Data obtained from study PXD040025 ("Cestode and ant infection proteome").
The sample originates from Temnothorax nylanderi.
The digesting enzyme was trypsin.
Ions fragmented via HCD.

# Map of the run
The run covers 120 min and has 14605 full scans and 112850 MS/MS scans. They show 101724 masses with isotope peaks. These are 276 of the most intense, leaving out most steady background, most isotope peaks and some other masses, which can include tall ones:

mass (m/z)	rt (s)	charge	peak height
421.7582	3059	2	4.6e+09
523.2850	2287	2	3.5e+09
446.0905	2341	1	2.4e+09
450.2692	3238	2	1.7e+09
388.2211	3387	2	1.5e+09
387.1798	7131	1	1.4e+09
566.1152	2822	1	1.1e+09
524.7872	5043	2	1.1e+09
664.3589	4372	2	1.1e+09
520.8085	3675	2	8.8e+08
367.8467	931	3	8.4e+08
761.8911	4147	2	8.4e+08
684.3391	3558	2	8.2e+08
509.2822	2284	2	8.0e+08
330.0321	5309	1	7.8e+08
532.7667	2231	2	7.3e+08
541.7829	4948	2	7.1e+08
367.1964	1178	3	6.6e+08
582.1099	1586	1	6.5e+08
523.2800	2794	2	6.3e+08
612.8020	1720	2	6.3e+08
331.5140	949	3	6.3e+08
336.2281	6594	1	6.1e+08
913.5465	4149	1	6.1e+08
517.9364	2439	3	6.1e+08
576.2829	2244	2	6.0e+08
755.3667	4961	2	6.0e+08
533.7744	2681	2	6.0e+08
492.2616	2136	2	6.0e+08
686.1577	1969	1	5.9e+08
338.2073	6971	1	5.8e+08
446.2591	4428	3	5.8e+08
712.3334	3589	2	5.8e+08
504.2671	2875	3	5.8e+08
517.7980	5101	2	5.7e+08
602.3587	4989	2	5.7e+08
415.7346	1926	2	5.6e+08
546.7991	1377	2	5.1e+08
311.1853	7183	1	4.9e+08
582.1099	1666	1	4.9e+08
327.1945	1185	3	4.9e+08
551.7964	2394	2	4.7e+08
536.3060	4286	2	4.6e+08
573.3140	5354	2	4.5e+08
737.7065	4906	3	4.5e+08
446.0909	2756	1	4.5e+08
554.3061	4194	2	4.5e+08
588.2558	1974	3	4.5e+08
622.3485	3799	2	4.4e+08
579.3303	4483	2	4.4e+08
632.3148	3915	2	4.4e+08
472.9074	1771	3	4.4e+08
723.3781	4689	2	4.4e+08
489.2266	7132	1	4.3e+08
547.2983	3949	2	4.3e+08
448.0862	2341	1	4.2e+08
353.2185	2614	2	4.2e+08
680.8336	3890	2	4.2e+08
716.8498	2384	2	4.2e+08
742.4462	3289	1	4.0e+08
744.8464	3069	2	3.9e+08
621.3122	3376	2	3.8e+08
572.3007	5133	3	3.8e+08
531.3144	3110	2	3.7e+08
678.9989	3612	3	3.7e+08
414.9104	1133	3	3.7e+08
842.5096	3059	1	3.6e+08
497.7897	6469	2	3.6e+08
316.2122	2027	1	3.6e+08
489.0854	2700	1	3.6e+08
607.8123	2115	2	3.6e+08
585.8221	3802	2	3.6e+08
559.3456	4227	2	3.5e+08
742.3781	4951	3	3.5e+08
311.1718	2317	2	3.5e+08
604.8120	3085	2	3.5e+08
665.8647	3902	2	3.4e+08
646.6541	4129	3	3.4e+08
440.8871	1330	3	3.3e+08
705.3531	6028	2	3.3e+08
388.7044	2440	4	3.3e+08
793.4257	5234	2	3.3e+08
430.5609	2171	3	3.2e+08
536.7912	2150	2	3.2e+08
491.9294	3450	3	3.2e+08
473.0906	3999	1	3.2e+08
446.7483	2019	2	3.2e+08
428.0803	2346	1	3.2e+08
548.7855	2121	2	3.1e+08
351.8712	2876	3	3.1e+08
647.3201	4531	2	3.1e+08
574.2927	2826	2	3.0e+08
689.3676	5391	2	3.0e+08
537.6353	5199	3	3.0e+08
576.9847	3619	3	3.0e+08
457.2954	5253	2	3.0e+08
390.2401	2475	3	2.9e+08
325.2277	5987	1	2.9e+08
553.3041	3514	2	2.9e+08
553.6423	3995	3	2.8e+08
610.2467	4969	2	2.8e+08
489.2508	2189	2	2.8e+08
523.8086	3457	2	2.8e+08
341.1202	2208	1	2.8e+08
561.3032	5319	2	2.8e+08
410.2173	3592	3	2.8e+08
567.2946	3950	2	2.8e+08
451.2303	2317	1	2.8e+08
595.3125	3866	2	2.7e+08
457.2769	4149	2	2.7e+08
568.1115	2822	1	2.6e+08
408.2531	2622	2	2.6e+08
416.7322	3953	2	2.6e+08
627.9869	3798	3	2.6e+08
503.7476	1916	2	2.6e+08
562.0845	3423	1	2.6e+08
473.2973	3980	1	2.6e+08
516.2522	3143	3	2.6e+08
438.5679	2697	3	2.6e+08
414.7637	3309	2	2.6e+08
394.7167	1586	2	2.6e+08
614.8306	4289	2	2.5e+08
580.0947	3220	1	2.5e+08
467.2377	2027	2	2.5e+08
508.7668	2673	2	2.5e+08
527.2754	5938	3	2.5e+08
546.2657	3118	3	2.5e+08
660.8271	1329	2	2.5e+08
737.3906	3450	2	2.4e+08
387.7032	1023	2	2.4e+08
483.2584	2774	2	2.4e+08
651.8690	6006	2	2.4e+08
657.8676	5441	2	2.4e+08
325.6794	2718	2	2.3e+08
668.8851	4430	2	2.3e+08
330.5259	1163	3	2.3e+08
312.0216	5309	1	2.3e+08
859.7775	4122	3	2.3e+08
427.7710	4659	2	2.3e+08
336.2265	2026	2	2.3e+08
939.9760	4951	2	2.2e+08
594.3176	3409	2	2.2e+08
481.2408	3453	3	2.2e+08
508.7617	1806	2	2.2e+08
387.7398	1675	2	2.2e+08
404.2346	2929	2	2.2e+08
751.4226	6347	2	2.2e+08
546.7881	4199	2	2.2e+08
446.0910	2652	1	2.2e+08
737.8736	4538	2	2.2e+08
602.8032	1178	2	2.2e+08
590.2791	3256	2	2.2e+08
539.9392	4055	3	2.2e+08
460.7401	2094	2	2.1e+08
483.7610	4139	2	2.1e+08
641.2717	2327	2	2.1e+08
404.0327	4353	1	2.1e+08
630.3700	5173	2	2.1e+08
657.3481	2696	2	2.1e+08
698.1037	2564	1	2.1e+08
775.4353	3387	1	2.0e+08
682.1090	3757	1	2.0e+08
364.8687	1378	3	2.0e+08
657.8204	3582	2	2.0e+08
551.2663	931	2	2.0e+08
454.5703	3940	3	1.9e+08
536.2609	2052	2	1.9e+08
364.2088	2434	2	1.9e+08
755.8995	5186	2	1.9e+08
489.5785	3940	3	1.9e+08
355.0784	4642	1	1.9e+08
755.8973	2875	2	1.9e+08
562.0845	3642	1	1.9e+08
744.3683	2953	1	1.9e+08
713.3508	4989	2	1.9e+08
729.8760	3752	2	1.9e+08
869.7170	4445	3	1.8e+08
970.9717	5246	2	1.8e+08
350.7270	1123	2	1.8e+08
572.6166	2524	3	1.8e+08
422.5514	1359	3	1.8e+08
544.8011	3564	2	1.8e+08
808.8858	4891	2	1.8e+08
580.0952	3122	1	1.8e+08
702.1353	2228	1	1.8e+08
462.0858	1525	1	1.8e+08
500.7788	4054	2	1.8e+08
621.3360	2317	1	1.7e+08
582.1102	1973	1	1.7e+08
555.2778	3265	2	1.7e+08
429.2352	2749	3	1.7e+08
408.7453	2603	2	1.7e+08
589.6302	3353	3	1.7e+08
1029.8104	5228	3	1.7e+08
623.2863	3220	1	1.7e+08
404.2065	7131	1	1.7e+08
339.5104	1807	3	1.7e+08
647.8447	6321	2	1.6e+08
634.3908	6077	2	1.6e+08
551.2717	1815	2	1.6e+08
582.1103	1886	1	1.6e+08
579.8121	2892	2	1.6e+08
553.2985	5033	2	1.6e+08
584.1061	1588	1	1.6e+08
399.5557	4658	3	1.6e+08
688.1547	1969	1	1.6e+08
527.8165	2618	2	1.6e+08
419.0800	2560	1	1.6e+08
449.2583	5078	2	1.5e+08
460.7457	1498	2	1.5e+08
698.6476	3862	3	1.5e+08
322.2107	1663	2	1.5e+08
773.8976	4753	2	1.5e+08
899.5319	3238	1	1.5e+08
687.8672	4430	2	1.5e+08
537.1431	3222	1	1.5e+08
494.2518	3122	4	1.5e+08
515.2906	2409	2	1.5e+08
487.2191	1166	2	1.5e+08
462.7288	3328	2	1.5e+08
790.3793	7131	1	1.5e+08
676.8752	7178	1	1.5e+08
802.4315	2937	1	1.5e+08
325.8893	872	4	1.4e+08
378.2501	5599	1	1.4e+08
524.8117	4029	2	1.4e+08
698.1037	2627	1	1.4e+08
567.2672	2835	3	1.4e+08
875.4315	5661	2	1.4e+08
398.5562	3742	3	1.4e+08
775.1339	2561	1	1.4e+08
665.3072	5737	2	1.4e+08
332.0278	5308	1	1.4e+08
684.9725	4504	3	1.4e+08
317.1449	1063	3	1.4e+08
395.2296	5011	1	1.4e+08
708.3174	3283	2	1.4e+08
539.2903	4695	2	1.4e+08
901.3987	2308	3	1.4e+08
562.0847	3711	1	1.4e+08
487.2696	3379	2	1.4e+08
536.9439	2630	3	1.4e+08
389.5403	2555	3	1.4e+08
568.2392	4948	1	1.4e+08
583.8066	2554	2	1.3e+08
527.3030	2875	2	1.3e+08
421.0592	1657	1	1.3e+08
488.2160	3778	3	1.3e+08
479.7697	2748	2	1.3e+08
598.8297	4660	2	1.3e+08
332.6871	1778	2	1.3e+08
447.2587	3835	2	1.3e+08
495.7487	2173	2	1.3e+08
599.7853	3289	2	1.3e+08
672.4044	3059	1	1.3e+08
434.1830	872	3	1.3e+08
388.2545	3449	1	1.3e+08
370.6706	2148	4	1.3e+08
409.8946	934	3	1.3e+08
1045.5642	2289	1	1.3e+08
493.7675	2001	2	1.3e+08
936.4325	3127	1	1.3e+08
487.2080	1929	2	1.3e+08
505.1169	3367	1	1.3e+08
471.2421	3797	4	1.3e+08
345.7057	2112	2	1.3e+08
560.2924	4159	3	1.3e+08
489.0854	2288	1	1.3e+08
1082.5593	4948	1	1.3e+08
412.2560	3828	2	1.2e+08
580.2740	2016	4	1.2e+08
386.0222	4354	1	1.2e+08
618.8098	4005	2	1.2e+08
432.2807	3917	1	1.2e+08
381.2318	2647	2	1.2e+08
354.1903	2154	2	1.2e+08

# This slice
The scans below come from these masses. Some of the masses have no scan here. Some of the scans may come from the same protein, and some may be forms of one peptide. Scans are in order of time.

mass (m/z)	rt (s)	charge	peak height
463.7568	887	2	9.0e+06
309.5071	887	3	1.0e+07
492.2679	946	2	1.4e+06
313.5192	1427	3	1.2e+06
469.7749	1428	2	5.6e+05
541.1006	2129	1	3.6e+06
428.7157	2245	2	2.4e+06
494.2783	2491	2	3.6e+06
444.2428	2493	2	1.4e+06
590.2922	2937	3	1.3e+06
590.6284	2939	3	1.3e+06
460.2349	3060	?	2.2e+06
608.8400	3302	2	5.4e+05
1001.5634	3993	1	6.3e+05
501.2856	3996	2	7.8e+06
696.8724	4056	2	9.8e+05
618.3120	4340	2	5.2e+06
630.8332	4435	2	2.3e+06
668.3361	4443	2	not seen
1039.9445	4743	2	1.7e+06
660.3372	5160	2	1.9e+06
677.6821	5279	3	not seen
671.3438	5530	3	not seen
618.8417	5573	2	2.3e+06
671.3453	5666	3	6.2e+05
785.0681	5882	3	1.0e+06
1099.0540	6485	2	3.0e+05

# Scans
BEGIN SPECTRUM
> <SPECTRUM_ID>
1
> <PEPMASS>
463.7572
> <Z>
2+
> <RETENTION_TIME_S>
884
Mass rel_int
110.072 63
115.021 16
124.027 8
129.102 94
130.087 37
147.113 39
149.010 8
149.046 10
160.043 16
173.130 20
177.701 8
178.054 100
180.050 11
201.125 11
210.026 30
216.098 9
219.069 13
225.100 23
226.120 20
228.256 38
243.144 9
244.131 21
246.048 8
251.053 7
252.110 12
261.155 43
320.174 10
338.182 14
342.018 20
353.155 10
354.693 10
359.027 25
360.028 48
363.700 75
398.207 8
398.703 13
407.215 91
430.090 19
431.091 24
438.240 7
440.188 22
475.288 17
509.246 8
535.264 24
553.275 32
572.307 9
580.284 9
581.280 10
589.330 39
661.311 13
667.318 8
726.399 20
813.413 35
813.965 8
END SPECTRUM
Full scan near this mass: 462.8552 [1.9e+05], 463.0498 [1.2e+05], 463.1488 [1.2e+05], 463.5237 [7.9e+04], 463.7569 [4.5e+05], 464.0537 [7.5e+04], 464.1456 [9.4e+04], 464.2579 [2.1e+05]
Assigned peaks:
y1-H2O: 129.102
y7++: 407.215
y6++: 363.700
imm(H): 110.072
y2: 261.155
y1: 147.113
y5: 589.330
y1-NH3: 130.087
y7: 813.413
b5: 553.275
b5-H2O: 535.264
int. SH: 225.100
int. SHNT: 440.188
y2-NH3: 244.131
a2: 173.130
y6: 726.399
y4: 475.288
b3: 338.182
y7-NH3++: 398.703
int. HN: 252.110
b2: 201.125
int. HNT: 353.155
y6-H2O++: 354.693
b3-H2O: 320.174
y5-NH3: 572.307
int. NT: 216.098
y2-H2O: 243.144
y7-H2O++: 398.207
ID: ISHNTINK - 0.99
From: Fatty acid synthase (DBV15_06603, A0A4S2KL25, Temnothorax longispinosus)

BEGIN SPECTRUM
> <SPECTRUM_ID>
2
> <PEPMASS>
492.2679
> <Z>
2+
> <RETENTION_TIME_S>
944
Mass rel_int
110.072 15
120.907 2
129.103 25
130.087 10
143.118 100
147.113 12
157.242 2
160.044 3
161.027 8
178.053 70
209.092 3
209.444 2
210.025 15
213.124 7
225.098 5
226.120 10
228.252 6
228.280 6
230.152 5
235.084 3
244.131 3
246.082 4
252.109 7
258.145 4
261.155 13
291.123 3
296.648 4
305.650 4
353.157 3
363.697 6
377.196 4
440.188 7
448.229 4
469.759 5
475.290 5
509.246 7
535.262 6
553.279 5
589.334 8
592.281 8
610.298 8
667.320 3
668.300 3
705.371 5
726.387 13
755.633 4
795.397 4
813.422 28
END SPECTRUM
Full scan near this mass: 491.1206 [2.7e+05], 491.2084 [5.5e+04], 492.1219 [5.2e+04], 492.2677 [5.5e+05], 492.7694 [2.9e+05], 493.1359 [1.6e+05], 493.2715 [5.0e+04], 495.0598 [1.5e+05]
Against scan 1, the neutral mass is about 57.02 Da heavier. Recurring here: that scan's y1, y2, y4, y5, y6, y6++ and y7. Shifted by that mass: that scan's b2 to 258.145, b5 to 610.298.
Assigned peaks:
a1: 143.118
y7: 813.422
y1-H2O: 129.103
imm(H): 110.072
y2: 261.155
y6: 726.387
y1: 147.113
y1-NH3: 130.087
y5: 589.334
b5-H2O: 592.281
b5: 610.298
int. SHNT: 440.188
int. HN: 252.109
b4: 509.246
y6++: 363.697
int. SH: 225.098
y4: 475.290
a2: 230.152
b6-H2O: 705.371
b5-H2O++: 296.648
b3-H2O: 377.196
b5++: 305.650
b2: 258.145
y2-NH3: 244.131
int. HNT: 353.157
ID: [+57.0215]-ISHNTINK - 0.90
From: Fatty acid synthase (DBV15_06603, A0A4S2KL25, Temnothorax longispinosus)

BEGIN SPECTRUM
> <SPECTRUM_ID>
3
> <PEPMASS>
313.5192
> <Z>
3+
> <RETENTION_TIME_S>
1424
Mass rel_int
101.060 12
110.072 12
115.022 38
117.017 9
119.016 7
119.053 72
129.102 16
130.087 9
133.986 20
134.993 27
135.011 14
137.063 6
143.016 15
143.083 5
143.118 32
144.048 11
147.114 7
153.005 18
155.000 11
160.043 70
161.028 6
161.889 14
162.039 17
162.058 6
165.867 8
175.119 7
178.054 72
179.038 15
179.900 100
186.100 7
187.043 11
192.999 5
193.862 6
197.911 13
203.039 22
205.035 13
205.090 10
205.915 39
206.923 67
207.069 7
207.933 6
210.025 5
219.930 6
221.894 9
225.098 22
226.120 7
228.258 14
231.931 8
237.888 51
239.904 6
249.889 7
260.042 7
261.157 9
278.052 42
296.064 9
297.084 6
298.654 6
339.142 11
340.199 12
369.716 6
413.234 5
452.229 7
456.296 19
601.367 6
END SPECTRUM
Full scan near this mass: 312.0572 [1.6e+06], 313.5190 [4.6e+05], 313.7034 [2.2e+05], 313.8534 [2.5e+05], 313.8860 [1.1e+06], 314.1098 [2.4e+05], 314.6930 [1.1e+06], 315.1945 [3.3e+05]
Assigned peaks:
y1-H2O: 129.102
imm(H): 110.072
y2: 261.157
y1-NH3: 130.087
b4: 452.229
y1: 147.114
y6++: 369.716
y5: 601.367
y7++: 413.234
ID: ISHNIINK - 0.90
From: a variant or close relative of Fatty acid synthase (DBV15_06603, A0A4S2KL25, Temnothorax longispinosus)

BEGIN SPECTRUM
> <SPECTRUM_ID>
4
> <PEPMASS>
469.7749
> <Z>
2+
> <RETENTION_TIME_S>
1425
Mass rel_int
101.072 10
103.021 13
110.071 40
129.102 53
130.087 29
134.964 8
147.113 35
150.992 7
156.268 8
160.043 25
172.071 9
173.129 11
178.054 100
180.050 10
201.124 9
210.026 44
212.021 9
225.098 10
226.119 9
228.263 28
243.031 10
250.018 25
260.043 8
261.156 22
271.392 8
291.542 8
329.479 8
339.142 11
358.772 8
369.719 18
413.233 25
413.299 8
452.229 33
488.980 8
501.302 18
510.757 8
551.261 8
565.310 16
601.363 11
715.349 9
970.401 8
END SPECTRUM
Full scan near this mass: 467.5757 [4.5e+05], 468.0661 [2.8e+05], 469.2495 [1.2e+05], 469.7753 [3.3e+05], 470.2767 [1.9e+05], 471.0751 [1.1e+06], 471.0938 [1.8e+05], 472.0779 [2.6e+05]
Same neutral mass as scan 3, in a different charge state and at about the same time. Recurring here: that scan's b4, y1, y2, y5, y6++ and y7++.
Assigned peaks:
y1-H2O: 129.102
imm(H): 110.071
y1: 147.113
b4: 452.229
y1-NH3: 130.087
y7++: 413.233
y2: 261.156
y6++: 369.719
b5: 565.310
int. SHN: 339.142
a2: 173.129
y5: 601.363
b2: 201.124
ID: ISHNIINK - 0.99
From: a variant or close relative of Fatty acid synthase (DBV15_06603, A0A4S2KL25, Temnothorax longispinosus)

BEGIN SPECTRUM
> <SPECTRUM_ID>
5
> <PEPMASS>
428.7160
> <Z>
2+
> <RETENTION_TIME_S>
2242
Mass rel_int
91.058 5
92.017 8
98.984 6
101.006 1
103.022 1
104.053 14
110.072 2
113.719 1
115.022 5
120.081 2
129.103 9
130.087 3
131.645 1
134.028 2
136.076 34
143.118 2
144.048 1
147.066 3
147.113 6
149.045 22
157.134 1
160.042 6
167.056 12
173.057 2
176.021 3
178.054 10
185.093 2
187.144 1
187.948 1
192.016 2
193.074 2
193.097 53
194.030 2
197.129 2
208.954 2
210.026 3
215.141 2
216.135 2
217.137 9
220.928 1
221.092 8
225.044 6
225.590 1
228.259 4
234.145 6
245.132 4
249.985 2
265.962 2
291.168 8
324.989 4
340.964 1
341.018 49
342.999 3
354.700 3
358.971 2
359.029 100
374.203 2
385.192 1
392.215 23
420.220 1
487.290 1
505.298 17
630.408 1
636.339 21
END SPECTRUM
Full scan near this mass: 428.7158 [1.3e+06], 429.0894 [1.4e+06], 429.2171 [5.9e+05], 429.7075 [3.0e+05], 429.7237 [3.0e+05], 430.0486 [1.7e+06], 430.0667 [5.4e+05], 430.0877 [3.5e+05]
Assigned peaks:
a2: 193.097
imm(Y): 136.076
y4: 392.215
y6: 636.339
y5: 505.298
imm(M): 104.053
y1-H2O: 129.103
b2: 221.092
y3: 291.168
y1: 147.113
y2: 234.145
y1-NH3: 130.087
y2-H2O: 216.135
y4-H2O: 374.203
y5-H2O: 487.290
ID: GYMITGSK - 0.99
From: Fatty acid synthase (DBV15_06603, A0A4S2KL25, Temnothorax longispinosus)

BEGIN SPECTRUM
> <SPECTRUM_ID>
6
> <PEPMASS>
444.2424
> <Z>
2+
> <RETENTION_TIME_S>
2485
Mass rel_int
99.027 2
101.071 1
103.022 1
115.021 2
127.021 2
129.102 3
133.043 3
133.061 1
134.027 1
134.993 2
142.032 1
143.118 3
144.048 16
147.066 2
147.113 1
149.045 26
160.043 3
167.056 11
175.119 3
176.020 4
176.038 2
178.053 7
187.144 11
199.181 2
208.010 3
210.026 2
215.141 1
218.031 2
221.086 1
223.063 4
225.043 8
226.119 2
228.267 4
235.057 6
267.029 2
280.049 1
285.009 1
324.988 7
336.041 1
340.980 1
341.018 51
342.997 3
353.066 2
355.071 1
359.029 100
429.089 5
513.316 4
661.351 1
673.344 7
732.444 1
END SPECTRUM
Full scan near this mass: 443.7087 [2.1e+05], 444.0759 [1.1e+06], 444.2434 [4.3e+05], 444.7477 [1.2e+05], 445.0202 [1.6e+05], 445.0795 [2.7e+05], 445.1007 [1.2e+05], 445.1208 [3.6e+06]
Assigned peaks:
a2: 187.144
y5: 673.344
y4: 513.316
imm(C(cam)): 133.043
y1: 175.119
imm(Q): 101.071
b2: 215.141
ID: TIC[+57.0215]PQLR - 0.90
From: a variant or close relative of Fatty acid synthase (DBV15_06603, A0A4S2KL25, Temnothorax longispinosus)

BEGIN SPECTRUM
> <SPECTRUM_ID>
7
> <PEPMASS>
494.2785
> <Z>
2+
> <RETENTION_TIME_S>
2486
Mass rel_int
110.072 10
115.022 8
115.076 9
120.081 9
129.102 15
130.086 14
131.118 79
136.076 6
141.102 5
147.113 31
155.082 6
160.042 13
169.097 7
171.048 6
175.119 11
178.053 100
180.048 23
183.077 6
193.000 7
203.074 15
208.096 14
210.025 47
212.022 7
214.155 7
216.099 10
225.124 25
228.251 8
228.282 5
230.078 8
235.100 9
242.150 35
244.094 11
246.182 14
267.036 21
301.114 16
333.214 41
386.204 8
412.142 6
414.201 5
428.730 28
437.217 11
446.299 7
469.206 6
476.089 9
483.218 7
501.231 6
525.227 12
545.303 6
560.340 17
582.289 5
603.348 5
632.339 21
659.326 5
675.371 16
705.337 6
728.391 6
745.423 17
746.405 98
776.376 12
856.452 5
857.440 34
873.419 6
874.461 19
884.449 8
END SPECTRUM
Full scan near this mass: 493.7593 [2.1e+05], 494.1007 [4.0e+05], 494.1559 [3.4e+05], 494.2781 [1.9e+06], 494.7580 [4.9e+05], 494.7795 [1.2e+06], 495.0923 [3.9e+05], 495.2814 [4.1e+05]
Assigned peaks:
y7: 746.405
y3: 333.214
b2: 242.150
y8-NH3: 857.440
y1: 147.113
y8-H2O++: 428.730
b2-NH3: 225.124
y8: 874.461
y5: 560.340
y6: 675.371
int. ADN: 301.114
y1-H2O: 129.102
y1-NH3: 130.086
y2: 246.182
b5-NH3: 525.227
y4: 446.299
a2: 214.155
y7-H2O: 728.391
int. ADNI: 414.201
y8-H2O: 856.452
ID: LQADNISVK - 0.99
From: a variant or close relative of Fatty acid synthase (DBV15_06603, A0A4S2KL25, Temnothorax longispinosus)

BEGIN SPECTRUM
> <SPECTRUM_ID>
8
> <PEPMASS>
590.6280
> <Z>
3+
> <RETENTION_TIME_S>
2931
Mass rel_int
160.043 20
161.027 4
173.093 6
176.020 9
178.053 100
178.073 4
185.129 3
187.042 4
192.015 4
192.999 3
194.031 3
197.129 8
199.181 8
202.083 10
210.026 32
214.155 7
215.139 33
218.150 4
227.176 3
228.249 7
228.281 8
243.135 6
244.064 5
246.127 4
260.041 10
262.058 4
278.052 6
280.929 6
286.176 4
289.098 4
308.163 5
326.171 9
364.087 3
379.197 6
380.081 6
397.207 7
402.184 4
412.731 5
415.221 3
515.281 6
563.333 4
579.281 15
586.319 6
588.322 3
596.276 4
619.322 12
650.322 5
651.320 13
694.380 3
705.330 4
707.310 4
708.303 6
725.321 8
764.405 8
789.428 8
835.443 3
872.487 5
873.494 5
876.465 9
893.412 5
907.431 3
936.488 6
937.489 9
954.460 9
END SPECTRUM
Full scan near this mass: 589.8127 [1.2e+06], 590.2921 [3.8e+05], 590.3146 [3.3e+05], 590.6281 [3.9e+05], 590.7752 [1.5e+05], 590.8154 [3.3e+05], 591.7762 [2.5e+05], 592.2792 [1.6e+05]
Assigned peaks:
y5: 619.322
b2: 202.083
y8: 876.465
b7: 725.321
y7: 789.428
b7-NH3: 708.303
b9: 893.412
b7-H2O: 707.310
y2: 218.150
b6: 596.276
ID: SNLGHSEPASGLC[+57.0215]QIAK selected as M+1 - 0.70 / SNIGHSEPASGLC[+57.0215]QIAK selected as M+1 - 0.20
From: Fatty acid synthase (DBV15_06603, A0A4S2KL25, Temnothorax longispinosus)

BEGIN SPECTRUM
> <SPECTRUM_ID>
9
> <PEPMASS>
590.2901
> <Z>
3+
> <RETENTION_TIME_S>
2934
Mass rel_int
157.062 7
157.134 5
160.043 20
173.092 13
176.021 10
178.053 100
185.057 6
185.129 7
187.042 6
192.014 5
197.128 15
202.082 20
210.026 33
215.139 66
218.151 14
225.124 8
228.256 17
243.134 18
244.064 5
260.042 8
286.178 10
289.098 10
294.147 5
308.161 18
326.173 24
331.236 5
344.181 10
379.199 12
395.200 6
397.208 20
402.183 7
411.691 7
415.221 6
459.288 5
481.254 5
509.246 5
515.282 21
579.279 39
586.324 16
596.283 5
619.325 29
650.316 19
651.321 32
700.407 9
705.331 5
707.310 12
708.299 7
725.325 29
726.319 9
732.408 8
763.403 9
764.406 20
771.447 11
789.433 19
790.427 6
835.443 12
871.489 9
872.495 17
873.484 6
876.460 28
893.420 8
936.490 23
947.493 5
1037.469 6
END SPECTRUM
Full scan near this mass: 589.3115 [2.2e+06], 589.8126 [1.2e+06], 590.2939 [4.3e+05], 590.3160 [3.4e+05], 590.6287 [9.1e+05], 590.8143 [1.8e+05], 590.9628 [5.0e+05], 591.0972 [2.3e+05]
Assigned peaks:
y5: 619.325
b7: 725.325
y8: 876.460
b2: 202.082
y7: 789.433
y2: 218.151
b7-H2O: 707.310
y6: 732.408
b9: 893.420
int. LC[+57.0215]Q: 402.183
b7-NH3: 708.299
b8++: 411.691
b2-NH3: 185.057
b11: 1037.469
a5: 481.254
y3: 331.236
b6: 596.283
y4: 459.288
y9: 947.493
b5: 509.246
ID: SNIGHSEPASGLC[+57.0215]QIAK - 0.45 / SNLGHSEPASGLC[+57.0215]QIAK - 0.45
From: Fatty acid synthase (DBV15_06603, A0A4S2KL25, Temnothorax longispinosus)

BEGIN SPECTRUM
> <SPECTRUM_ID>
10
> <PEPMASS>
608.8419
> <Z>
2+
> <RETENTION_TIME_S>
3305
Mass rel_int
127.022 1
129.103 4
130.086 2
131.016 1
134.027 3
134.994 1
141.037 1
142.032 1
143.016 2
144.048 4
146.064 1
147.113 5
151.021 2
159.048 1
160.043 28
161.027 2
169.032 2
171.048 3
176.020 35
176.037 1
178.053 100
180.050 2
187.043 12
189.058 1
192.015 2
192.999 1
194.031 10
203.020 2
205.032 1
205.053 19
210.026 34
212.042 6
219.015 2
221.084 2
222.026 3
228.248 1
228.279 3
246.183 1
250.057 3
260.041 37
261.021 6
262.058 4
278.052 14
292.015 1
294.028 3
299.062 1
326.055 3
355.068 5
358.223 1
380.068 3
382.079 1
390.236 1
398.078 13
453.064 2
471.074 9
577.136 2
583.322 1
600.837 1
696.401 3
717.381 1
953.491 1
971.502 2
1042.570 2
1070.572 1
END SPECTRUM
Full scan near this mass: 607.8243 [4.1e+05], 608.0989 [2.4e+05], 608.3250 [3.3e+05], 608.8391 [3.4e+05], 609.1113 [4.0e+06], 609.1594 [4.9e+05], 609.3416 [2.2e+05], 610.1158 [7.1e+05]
Assigned peaks:
y1: 147.113
y1-H2O: 129.103
b6: 696.401
y1-NH3: 130.086
b9: 971.502
y10-H2O: 1042.570
b5: 583.322
b9-H2O: 953.491
y2: 246.183
y4: 390.236
b10: 1070.572
ID: RN[+0.9840]TPLLMGSVK - 0.70
From: Fatty acid synthase (DBV15_06603, A0A4S2KL25, Temnothorax longispinosus), if the peptide is right

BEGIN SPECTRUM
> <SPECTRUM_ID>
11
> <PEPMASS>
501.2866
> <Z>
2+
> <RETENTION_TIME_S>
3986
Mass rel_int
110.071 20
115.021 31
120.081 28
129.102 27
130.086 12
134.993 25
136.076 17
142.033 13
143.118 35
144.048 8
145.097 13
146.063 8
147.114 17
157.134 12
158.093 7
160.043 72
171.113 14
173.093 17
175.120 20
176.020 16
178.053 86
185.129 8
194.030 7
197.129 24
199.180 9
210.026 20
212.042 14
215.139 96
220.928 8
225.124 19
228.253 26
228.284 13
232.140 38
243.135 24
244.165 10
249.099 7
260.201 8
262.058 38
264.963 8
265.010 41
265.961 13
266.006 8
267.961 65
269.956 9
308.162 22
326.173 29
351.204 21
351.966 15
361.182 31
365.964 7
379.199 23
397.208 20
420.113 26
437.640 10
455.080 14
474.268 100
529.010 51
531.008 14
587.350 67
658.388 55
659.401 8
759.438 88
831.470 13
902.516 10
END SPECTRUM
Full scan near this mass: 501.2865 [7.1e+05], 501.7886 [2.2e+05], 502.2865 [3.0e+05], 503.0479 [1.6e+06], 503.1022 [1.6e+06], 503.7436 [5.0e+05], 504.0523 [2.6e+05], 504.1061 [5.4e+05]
Assigned peaks:
y4: 474.268
a2: 215.139
y7: 759.438
y5: 587.350
y6: 658.388
y2: 232.140
y3: 361.182
b3-H2O: 326.173
b2: 243.135
b4-H2O: 397.208
y1: 175.120
b2-H2O: 225.124
y1-NH3: 158.093
ID: ELTAIIEGR - 0.99
From: Fatty acid synthase (DBV15_06603, A0A4S2KL25, Temnothorax longispinosus)

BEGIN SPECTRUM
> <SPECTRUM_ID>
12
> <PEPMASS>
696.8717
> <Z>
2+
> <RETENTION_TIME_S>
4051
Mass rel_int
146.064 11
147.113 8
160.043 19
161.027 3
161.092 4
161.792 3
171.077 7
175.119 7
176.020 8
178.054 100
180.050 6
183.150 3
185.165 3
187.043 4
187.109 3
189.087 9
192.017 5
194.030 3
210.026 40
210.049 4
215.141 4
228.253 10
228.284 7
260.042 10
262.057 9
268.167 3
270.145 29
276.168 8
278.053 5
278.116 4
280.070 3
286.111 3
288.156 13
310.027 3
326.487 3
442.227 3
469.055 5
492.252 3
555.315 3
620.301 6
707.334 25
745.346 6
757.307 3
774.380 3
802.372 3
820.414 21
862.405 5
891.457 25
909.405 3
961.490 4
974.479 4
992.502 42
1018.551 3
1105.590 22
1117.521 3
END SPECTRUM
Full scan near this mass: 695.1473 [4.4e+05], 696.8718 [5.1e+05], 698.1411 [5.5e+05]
Assigned peaks:
y9: 992.502
b3-H2O: 270.145
y8: 891.457
y6: 707.334
y10: 1105.590
y7: 820.414
b3: 288.156
b2: 189.087
y2: 276.168
y1: 175.119
b2-H2O: 171.077
y5: 620.301
a2: 161.092
int. LT: 215.141
b6-H2O: 555.315
int. SV: 187.109
ID: TSVLTAISQSETR - 0.50 / TSVITAISQSETR - 0.50
From: a variant or close relative of Fatty acid synthase (DBV15_06603, A0A4S2KL25, Temnothorax longispinosus)

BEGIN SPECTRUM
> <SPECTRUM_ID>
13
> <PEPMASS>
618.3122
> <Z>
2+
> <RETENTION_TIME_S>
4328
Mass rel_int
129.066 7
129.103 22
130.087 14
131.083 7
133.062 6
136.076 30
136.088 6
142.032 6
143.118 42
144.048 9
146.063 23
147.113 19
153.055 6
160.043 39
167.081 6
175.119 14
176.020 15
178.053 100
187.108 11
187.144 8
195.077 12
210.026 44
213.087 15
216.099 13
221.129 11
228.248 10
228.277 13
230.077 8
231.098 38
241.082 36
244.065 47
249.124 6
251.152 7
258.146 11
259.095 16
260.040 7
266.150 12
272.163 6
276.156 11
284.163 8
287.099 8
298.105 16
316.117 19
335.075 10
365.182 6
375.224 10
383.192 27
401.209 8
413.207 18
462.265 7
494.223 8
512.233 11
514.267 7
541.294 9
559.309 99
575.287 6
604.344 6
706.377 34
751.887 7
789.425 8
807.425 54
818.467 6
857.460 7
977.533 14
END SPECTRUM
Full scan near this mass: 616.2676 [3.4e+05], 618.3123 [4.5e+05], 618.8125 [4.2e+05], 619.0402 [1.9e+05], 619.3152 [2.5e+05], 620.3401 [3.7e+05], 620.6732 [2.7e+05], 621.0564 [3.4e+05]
Assigned peaks:
y5: 559.309
y7: 807.425
a2: 231.098
b2-H2O: 241.082
y6: 706.377
y1-H2O: 129.103
b3: 316.117
y1: 147.113
int. PSVE: 413.207
b2: 259.095
b3-H2O: 298.105
y1-NH3: 130.087
y9: 977.533
int. PSV-H2O: 266.150
b5-H2O: 512.233
y2: 276.156
y2-H2O: 258.146
y3: 375.224
y5-H2O: 541.294
int. PSV: 284.163
int. GIT: 272.163
ID: EEGITFPSVEK - 0.99
From: a variant or close relative of Fatty acid synthase (DBV15_06603, A0A4S2KL25, Temnothorax longispinosus)

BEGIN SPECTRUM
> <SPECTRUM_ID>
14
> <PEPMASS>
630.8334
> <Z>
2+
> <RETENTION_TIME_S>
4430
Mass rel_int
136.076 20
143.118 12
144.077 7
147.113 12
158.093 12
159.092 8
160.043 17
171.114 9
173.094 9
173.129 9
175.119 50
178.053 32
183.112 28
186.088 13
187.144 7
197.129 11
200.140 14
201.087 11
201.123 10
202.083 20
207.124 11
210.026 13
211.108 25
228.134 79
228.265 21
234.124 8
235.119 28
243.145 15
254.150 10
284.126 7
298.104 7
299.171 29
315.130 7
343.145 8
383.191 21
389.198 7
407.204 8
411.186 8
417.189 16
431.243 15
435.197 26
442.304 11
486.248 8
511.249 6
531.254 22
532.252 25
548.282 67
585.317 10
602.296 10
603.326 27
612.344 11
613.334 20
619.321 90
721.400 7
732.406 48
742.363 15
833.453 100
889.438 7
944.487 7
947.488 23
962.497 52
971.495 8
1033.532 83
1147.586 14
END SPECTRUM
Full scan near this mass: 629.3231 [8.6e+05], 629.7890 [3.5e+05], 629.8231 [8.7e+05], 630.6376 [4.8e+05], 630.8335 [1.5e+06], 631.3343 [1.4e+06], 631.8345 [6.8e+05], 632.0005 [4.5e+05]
Assigned peaks:
y7: 833.453
y5: 619.321
y9: 1033.532
b2: 228.134
y4: 548.282
y8: 962.497
y1: 175.119
y6: 732.406
b3: 299.171
b2-NH3: 211.108
y4-NH3: 531.254
y10: 1147.586
a2: 200.140
int. NA: 186.088
y1-NH3: 158.093
int. AE: 201.087
y5-NH3: 602.296
int. AE-CO: 173.094
b4-NH3: 411.186
y8-H2O: 944.487
int. NAE: 315.130
b5-H2O: 511.249
ID: LNAETIAPFER - 0.99
From: a variant or close relative of Fatty acid synthase (DBV15_06603, A0A4S2KL25, Temnothorax longispinosus)

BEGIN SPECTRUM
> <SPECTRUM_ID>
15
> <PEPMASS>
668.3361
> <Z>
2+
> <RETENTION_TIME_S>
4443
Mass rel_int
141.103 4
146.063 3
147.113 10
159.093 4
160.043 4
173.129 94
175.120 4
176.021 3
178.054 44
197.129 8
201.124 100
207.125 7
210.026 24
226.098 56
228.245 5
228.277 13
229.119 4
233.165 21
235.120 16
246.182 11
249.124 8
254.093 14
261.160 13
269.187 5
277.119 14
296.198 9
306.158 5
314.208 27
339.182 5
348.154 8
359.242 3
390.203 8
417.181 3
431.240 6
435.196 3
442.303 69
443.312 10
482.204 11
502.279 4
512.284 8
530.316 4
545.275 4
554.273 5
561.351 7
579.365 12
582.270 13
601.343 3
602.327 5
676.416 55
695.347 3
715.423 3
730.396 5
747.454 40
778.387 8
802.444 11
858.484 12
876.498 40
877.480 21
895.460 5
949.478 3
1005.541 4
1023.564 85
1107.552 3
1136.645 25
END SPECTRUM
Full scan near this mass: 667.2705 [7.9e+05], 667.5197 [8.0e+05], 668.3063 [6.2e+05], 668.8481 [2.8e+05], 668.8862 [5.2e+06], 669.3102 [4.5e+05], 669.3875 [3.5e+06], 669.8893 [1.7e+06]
Assigned peaks:
a2: 201.124
y7: 802.444
y10++: 554.273
y5: 602.327
y1: 175.120
y10-H2O++: 545.275
b2: 229.119
y8: 949.478
y3: 359.242
y10: 1107.552
ID: DLGTM[+15.9949]SLQDAIR - 0.90
From: a variant or close relative of Fatty acid synthase (DBV15_06603, A0A4S2KL25, Temnothorax longispinosus)
Probable co-eluting peptide: SLIFEAPHPVVK/2 at m/z 668.89, with y1 147.113, y2 246.182, b3 314.208, y4 442.303, y5 579.365, y6 676.416, y7 747.454, y8 876.498, y9 1023.564, y10 1136.645

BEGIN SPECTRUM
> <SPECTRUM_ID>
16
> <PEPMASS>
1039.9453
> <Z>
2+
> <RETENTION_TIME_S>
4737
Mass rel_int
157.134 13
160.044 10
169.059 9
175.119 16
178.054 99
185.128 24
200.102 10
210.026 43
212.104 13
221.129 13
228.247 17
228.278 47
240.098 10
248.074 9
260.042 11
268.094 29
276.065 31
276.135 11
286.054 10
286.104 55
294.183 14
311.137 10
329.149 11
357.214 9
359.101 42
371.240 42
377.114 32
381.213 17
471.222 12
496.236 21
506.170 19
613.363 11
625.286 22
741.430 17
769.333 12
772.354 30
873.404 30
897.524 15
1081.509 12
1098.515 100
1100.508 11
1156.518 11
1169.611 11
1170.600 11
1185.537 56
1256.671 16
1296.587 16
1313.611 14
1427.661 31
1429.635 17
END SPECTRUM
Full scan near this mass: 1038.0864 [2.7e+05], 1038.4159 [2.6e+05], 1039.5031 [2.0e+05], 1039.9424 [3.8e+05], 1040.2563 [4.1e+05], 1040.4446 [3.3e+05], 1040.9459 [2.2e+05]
Assigned peaks:
y9: 1098.515
y10: 1185.537
b3-H2O: 359.101
b3: 377.114
b2: 276.065
y12: 1427.661
y7: 873.404
y6: 772.354
y5: 625.286
y4: 496.236
b4-H2O: 506.170
y3: 381.213
y11-NH3: 1296.587
y11: 1313.611
y2: 294.183
int. FQ: 276.135
a2: 248.074
ID: DC[+57.0215]TFQNQSPQTFEDSFK - 0.99
From: a variant or close relative of Fatty acid synthase (DBV15_06603, A0A4S2KL25, Temnothorax longispinosus)

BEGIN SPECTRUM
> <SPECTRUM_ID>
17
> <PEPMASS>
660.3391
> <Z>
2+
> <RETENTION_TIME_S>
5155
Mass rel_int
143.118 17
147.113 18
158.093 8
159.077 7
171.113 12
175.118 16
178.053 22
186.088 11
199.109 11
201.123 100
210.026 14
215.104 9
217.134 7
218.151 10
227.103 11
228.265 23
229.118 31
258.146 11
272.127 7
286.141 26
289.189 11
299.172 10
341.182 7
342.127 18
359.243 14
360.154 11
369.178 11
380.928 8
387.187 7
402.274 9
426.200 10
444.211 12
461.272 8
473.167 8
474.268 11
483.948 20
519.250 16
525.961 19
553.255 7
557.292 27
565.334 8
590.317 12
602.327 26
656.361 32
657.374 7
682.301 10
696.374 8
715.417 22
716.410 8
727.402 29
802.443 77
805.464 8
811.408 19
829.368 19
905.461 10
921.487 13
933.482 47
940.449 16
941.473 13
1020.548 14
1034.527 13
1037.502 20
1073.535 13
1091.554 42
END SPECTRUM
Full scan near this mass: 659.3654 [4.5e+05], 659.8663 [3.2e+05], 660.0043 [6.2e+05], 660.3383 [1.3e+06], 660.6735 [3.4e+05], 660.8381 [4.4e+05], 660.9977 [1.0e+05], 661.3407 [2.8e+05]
Compared with scan 15, this peptide measures about 15.99 Da lighter. The peaks in common include scan 15's b2, y1, y3, y5 and y7. Shifted by that mass: that scan's y8 to 933.482, y10 to 1091.554.
Assigned peaks:
a2: 201.123
y7: 802.443
y8: 933.482
y10: 1091.554
b2: 229.118
y5: 602.327
b3: 286.141
y6: 715.417
b8-NH3: 829.368
int. LG-CO: 143.118
y1: 175.118
y3: 359.243
y10-H2O: 1073.535
y9: 1034.527
int. SLQD: 444.211
int. LG: 171.113
b4-H2O: 369.178
y4: 474.268
a3: 258.146
y1-NH3: 158.093
b4: 387.187
int. GT: 159.077
ID: DLGTMSLQDAIR - 0.99
From: a variant or close relative of Fatty acid synthase (DBV15_06603, A0A4S2KL25, Temnothorax longispinosus)

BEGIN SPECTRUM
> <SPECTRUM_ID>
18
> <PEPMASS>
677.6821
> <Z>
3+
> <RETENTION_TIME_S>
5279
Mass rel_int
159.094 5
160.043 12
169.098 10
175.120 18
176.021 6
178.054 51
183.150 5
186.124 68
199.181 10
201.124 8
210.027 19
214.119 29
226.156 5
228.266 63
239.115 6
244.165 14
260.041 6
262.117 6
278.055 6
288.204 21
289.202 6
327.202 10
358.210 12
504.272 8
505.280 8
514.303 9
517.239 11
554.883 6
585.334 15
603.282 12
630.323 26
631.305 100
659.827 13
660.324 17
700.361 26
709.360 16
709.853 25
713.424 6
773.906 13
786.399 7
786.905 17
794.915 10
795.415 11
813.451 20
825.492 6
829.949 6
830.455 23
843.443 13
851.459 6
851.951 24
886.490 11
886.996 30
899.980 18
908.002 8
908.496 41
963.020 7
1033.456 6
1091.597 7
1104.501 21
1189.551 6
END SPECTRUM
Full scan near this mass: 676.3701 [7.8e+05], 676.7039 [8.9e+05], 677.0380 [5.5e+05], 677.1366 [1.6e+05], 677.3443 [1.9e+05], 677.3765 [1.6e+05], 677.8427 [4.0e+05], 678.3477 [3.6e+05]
Assigned peaks:
y7: 700.361
b9: 1104.501
y8: 813.451
y6: 585.334
y2: 244.165
y3: 358.210
b8++: 517.239
y5: 514.303
b8: 1033.456
y2-H2O: 226.156
ID: M[+15.9949]LLEHTYEAIIDAGVNPK selected as M+1 - 0.70 / M[+15.9949]ILEHTYEAIIDAGVNPK selected as M+1 - 0.20
From: Fatty acid synthase (DBV15_06603, A0A4S2KL25, Temnothorax longispinosus)

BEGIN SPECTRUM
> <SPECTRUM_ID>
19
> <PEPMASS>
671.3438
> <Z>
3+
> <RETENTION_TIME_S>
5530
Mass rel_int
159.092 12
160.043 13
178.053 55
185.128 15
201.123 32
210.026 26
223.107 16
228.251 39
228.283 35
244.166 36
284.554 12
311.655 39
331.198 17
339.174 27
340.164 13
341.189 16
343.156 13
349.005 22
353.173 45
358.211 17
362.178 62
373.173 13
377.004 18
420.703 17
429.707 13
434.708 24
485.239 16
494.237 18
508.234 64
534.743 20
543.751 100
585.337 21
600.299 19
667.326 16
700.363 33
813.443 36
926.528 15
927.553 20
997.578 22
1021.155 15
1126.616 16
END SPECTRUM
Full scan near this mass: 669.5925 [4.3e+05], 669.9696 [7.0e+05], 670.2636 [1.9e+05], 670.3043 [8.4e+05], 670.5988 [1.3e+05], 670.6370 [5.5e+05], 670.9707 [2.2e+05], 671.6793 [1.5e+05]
Assigned peaks:
b9++: 543.751
b8++: 508.234
b6++: 362.178
b6-H2O++: 353.173
b5++: 311.655
y8: 813.443
y2: 244.166
y7: 700.363
b7-H2O++: 434.708
y10: 997.578
y6: 585.337
b9-H2O++: 534.743
b10++: 600.299
y3: 358.211
y3-NH3: 341.189
b4: 485.239
y11: 1126.616
y9: 926.528
int. AI: 185.128
ID: M[+15.9949]LLE[-18.0106]HTYEAIIDAGVNPK - 0.50 / M[+15.9949]LLEHT[-18.0106]YEAIIDAGVNPK - 0.20 / M[+15.9949]ILE[-18.0106]HTYEAIIDAGVNPK - 0.15
From: Fatty acid synthase (DBV15_06603, A0A4S2KL25, Temnothorax longispinosus)

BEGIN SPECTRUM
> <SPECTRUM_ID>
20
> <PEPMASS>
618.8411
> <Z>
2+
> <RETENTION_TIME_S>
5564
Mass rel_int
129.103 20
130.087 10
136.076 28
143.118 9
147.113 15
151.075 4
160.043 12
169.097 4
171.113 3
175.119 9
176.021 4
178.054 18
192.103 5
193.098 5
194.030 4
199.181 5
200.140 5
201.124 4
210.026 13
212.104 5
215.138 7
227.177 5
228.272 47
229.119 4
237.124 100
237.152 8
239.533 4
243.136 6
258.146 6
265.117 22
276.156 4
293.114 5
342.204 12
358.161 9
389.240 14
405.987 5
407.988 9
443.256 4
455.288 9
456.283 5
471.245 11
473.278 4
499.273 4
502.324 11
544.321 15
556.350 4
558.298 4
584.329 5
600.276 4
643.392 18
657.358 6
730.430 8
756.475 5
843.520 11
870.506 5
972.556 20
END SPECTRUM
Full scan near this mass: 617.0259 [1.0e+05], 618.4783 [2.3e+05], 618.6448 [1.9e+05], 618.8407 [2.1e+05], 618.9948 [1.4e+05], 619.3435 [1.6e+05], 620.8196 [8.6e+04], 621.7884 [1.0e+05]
Assigned peaks:
a2: 237.124
imm(Y): 136.076
b2: 265.117
y8: 972.556
y1-H2O: 129.103
y1: 147.113
y3: 389.240
int. LDI: 342.204
y7: 843.520
int. ELDI: 471.245
y4: 502.324
y1-NH3: 130.087
int. LDII: 455.288
int. ELD: 358.161
y6: 730.430
int. EL-CO: 215.138
int. EL: 243.136
y2-H2O: 258.146
int. YE: 293.114
int. II: 227.177
int. II-CO: 199.181
y2: 276.156
int. LD: 229.119
int. LD-CO: 201.124
ID: TYELDIILEK - 0.99
From: a variant or close relative of Fatty acid synthase (DBV15_06603, A0A4S2KL25, Temnothorax longispinosus)

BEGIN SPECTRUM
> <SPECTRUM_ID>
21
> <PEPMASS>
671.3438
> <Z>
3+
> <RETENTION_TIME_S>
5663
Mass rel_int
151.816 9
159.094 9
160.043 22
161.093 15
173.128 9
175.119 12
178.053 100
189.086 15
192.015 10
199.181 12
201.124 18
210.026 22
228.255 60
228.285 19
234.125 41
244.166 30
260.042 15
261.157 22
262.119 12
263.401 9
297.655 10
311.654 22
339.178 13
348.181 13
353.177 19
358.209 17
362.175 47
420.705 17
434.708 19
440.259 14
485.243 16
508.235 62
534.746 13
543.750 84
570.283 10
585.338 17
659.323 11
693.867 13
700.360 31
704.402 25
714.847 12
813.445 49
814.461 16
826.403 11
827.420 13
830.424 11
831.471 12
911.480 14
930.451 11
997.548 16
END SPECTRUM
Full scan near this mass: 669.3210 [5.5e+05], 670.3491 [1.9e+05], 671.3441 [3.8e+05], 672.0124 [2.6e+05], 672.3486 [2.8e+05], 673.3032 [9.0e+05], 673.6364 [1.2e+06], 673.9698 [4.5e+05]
Assigned peaks:
b9++: 543.750
b8++: 508.235
y8: 813.445
b6++: 362.175
y7: 700.360
y2: 244.166
b5++: 311.654
b6-H2O++: 353.177
b7-H2O++: 434.708
y6: 585.338
y3: 358.209
b4: 485.243
b9-H2O++: 534.746
ID: M[+15.9949]LLE[-18.0106]HTYEAIIDAGVNPK - 0.55 / M[+15.9949]ILE[-18.0106]HTYEAIIDAGVNPK - 0.15 / M[+15.9949]LLEHT[-18.0106]YEAIIDAGVNPK - 0.10 / M[+15.9949]LLEHTYE[-18.0106]AIIDAGVNPK - 0.05
From: Fatty acid synthase (DBV15_06603, A0A4S2KL25, Temnothorax longispinosus)

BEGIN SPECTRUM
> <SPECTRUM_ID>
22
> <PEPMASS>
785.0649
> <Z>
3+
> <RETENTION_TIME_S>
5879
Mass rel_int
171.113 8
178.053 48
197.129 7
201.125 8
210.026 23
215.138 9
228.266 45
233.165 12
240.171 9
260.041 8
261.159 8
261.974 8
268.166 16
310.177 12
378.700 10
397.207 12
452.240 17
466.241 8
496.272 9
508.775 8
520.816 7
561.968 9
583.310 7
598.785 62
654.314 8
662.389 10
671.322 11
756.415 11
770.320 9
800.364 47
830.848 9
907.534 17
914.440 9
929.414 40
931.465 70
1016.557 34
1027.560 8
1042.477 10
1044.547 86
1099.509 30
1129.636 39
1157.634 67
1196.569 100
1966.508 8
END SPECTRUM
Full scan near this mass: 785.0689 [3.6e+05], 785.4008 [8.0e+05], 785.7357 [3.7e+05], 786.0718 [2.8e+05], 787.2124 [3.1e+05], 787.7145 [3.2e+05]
Assigned peaks:
y11: 1196.569
b9: 1044.547
b8: 931.465
b10: 1157.634
y11++: 598.785
y7: 800.364
y8: 929.414
a10: 1129.636
a9: 1016.557
y10: 1099.509
int. LPG: 268.166
y2: 310.177
int. IF-CO: 233.165
int. PGIE: 397.207
y9: 1042.477
b8-NH3: 914.440
y4: 496.272
int. GI: 171.113
a2: 201.125
int. IF: 261.159
b8++: 466.241
y5: 583.310
ID: EVDRGNIFLLPGIEGC[+57.0215]SSVYK - 0.98
From: a variant or close relative of Fatty acid synthase (DBV15_06603, A0A4S2KL25, Temnothorax longispinosus)

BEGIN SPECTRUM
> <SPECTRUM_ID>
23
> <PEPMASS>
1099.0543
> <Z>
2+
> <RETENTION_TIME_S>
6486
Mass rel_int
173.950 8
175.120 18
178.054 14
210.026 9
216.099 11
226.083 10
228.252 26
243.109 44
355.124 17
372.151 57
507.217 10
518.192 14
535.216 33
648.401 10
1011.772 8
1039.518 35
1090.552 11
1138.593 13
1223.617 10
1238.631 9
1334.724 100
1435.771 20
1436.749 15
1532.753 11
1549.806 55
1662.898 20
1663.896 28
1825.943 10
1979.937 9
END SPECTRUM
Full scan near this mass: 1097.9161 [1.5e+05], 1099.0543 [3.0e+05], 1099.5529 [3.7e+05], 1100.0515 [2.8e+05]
Assigned peaks:
y11: 1334.724
b3: 372.151
y13: 1549.806
b2: 243.109
y8: 1039.518
b4: 535.216
y14 isotope: 1663.896
y14: 1662.898
y12: 1435.771
y1: 175.120
b3-NH3: 355.124
b4-NH3: 518.192
y9: 1138.593
int. NT: 216.099
y13-NH3: 1532.753
p-NH3++: 1090.552
b2-NH3: 226.083
y15: 1825.943
ID: NQEYINTPVVFEDVNFIR - 0.99
From: a variant or close relative of Fatty acid synthase (DBV15_06603, A0A4S2KL25, Temnothorax longispinosus)

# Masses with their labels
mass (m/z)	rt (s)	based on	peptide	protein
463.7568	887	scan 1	ISHNTINK	Fatty acid synthase (A0A4S2KL25)
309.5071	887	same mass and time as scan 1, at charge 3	ISHNTINK	Fatty acid synthase (A0A4S2KL25)
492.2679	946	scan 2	[+57.0215]-ISHNTINK	Fatty acid synthase (A0A4S2KL25)
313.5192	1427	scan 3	ISHNIINK	a variant or close relative of Fatty acid synthase (A0A4S2KL25)
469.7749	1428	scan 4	ISHNIINK	a variant or close relative of Fatty acid synthase (A0A4S2KL25)
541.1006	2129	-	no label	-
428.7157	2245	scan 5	GYMITGSK	Fatty acid synthase (A0A4S2KL25)
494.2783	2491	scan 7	LQADNISVK	a variant or close relative of Fatty acid synthase (A0A4S2KL25)
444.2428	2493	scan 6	TIC[+57.0215]PQLR	a variant or close relative of Fatty acid synthase (A0A4S2KL25)
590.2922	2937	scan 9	SNIGHSEPASGLC[+57.0215]QIAK (I or L uncertain)	Fatty acid synthase (A0A4S2KL25)
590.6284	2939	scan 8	SNLGHSEPASGLC[+57.0215]QIAK selected as M+1 (I or L uncertain)	Fatty acid synthase (A0A4S2KL25)
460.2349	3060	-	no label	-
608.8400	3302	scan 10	RN[+0.9840]TPLLMGSVK (uncertain)	Fatty acid synthase (A0A4S2KL25), if the peptide is right
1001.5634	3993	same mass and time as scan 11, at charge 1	ELTAIIEGR	Fatty acid synthase (A0A4S2KL25)
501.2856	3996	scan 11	ELTAIIEGR	Fatty acid synthase (A0A4S2KL25)
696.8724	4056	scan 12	TSVLTAISQSETR (I or L uncertain)	a variant or close relative of Fatty acid synthase (A0A4S2KL25)
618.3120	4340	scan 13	EEGITFPSVEK	a variant or close relative of Fatty acid synthase (A0A4S2KL25)
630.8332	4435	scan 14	LNAETIAPFER	a variant or close relative of Fatty acid synthase (A0A4S2KL25)
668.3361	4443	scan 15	DLGTM[+15.9949]SLQDAIR	a variant or close relative of Fatty acid synthase (A0A4S2KL25)
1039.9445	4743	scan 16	DC[+57.0215]TFQNQSPQTFEDSFK	a variant or close relative of Fatty acid synthase (A0A4S2KL25)
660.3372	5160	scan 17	DLGTMSLQDAIR	a variant or close relative of Fatty acid synthase (A0A4S2KL25)
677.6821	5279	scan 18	M[+15.9949]LLEHTYEAIIDAGVNPK selected as M+1 (I or L uncertain)	Fatty acid synthase (A0A4S2KL25)
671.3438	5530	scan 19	M[+15.9949]LLE[-18.0106]HTYEAIIDAGVNPK (site uncertain)	Fatty acid synthase (A0A4S2KL25)
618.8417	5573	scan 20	TYELDIILEK	a variant or close relative of Fatty acid synthase (A0A4S2KL25)
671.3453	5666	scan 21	M[+15.9949]LLE[-18.0106]HTYEAIIDAGVNPK (site uncertain)	Fatty acid synthase (A0A4S2KL25)
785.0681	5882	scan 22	EVDRGNIFLLPGIEGC[+57.0215]SSVYK	a variant or close relative of Fatty acid synthase (A0A4S2KL25)
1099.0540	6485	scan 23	NQEYINTPVVFEDVNFIR	a variant or close relative of Fatty acid synthase (A0A4S2KL25)

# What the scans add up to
- Scans 1, 2, 3, 4, 5, 6, 7, 8, 9, 11, 12, 13, 14, 15, 16, 17, 18, 19, 20, 21, 22 and 23: 17 peptides of Fatty acid synthase (DBV15_06603, A0A4S2KL25, Temnothorax longispinosus) or of its close relatives. Scan 10 may belong here too.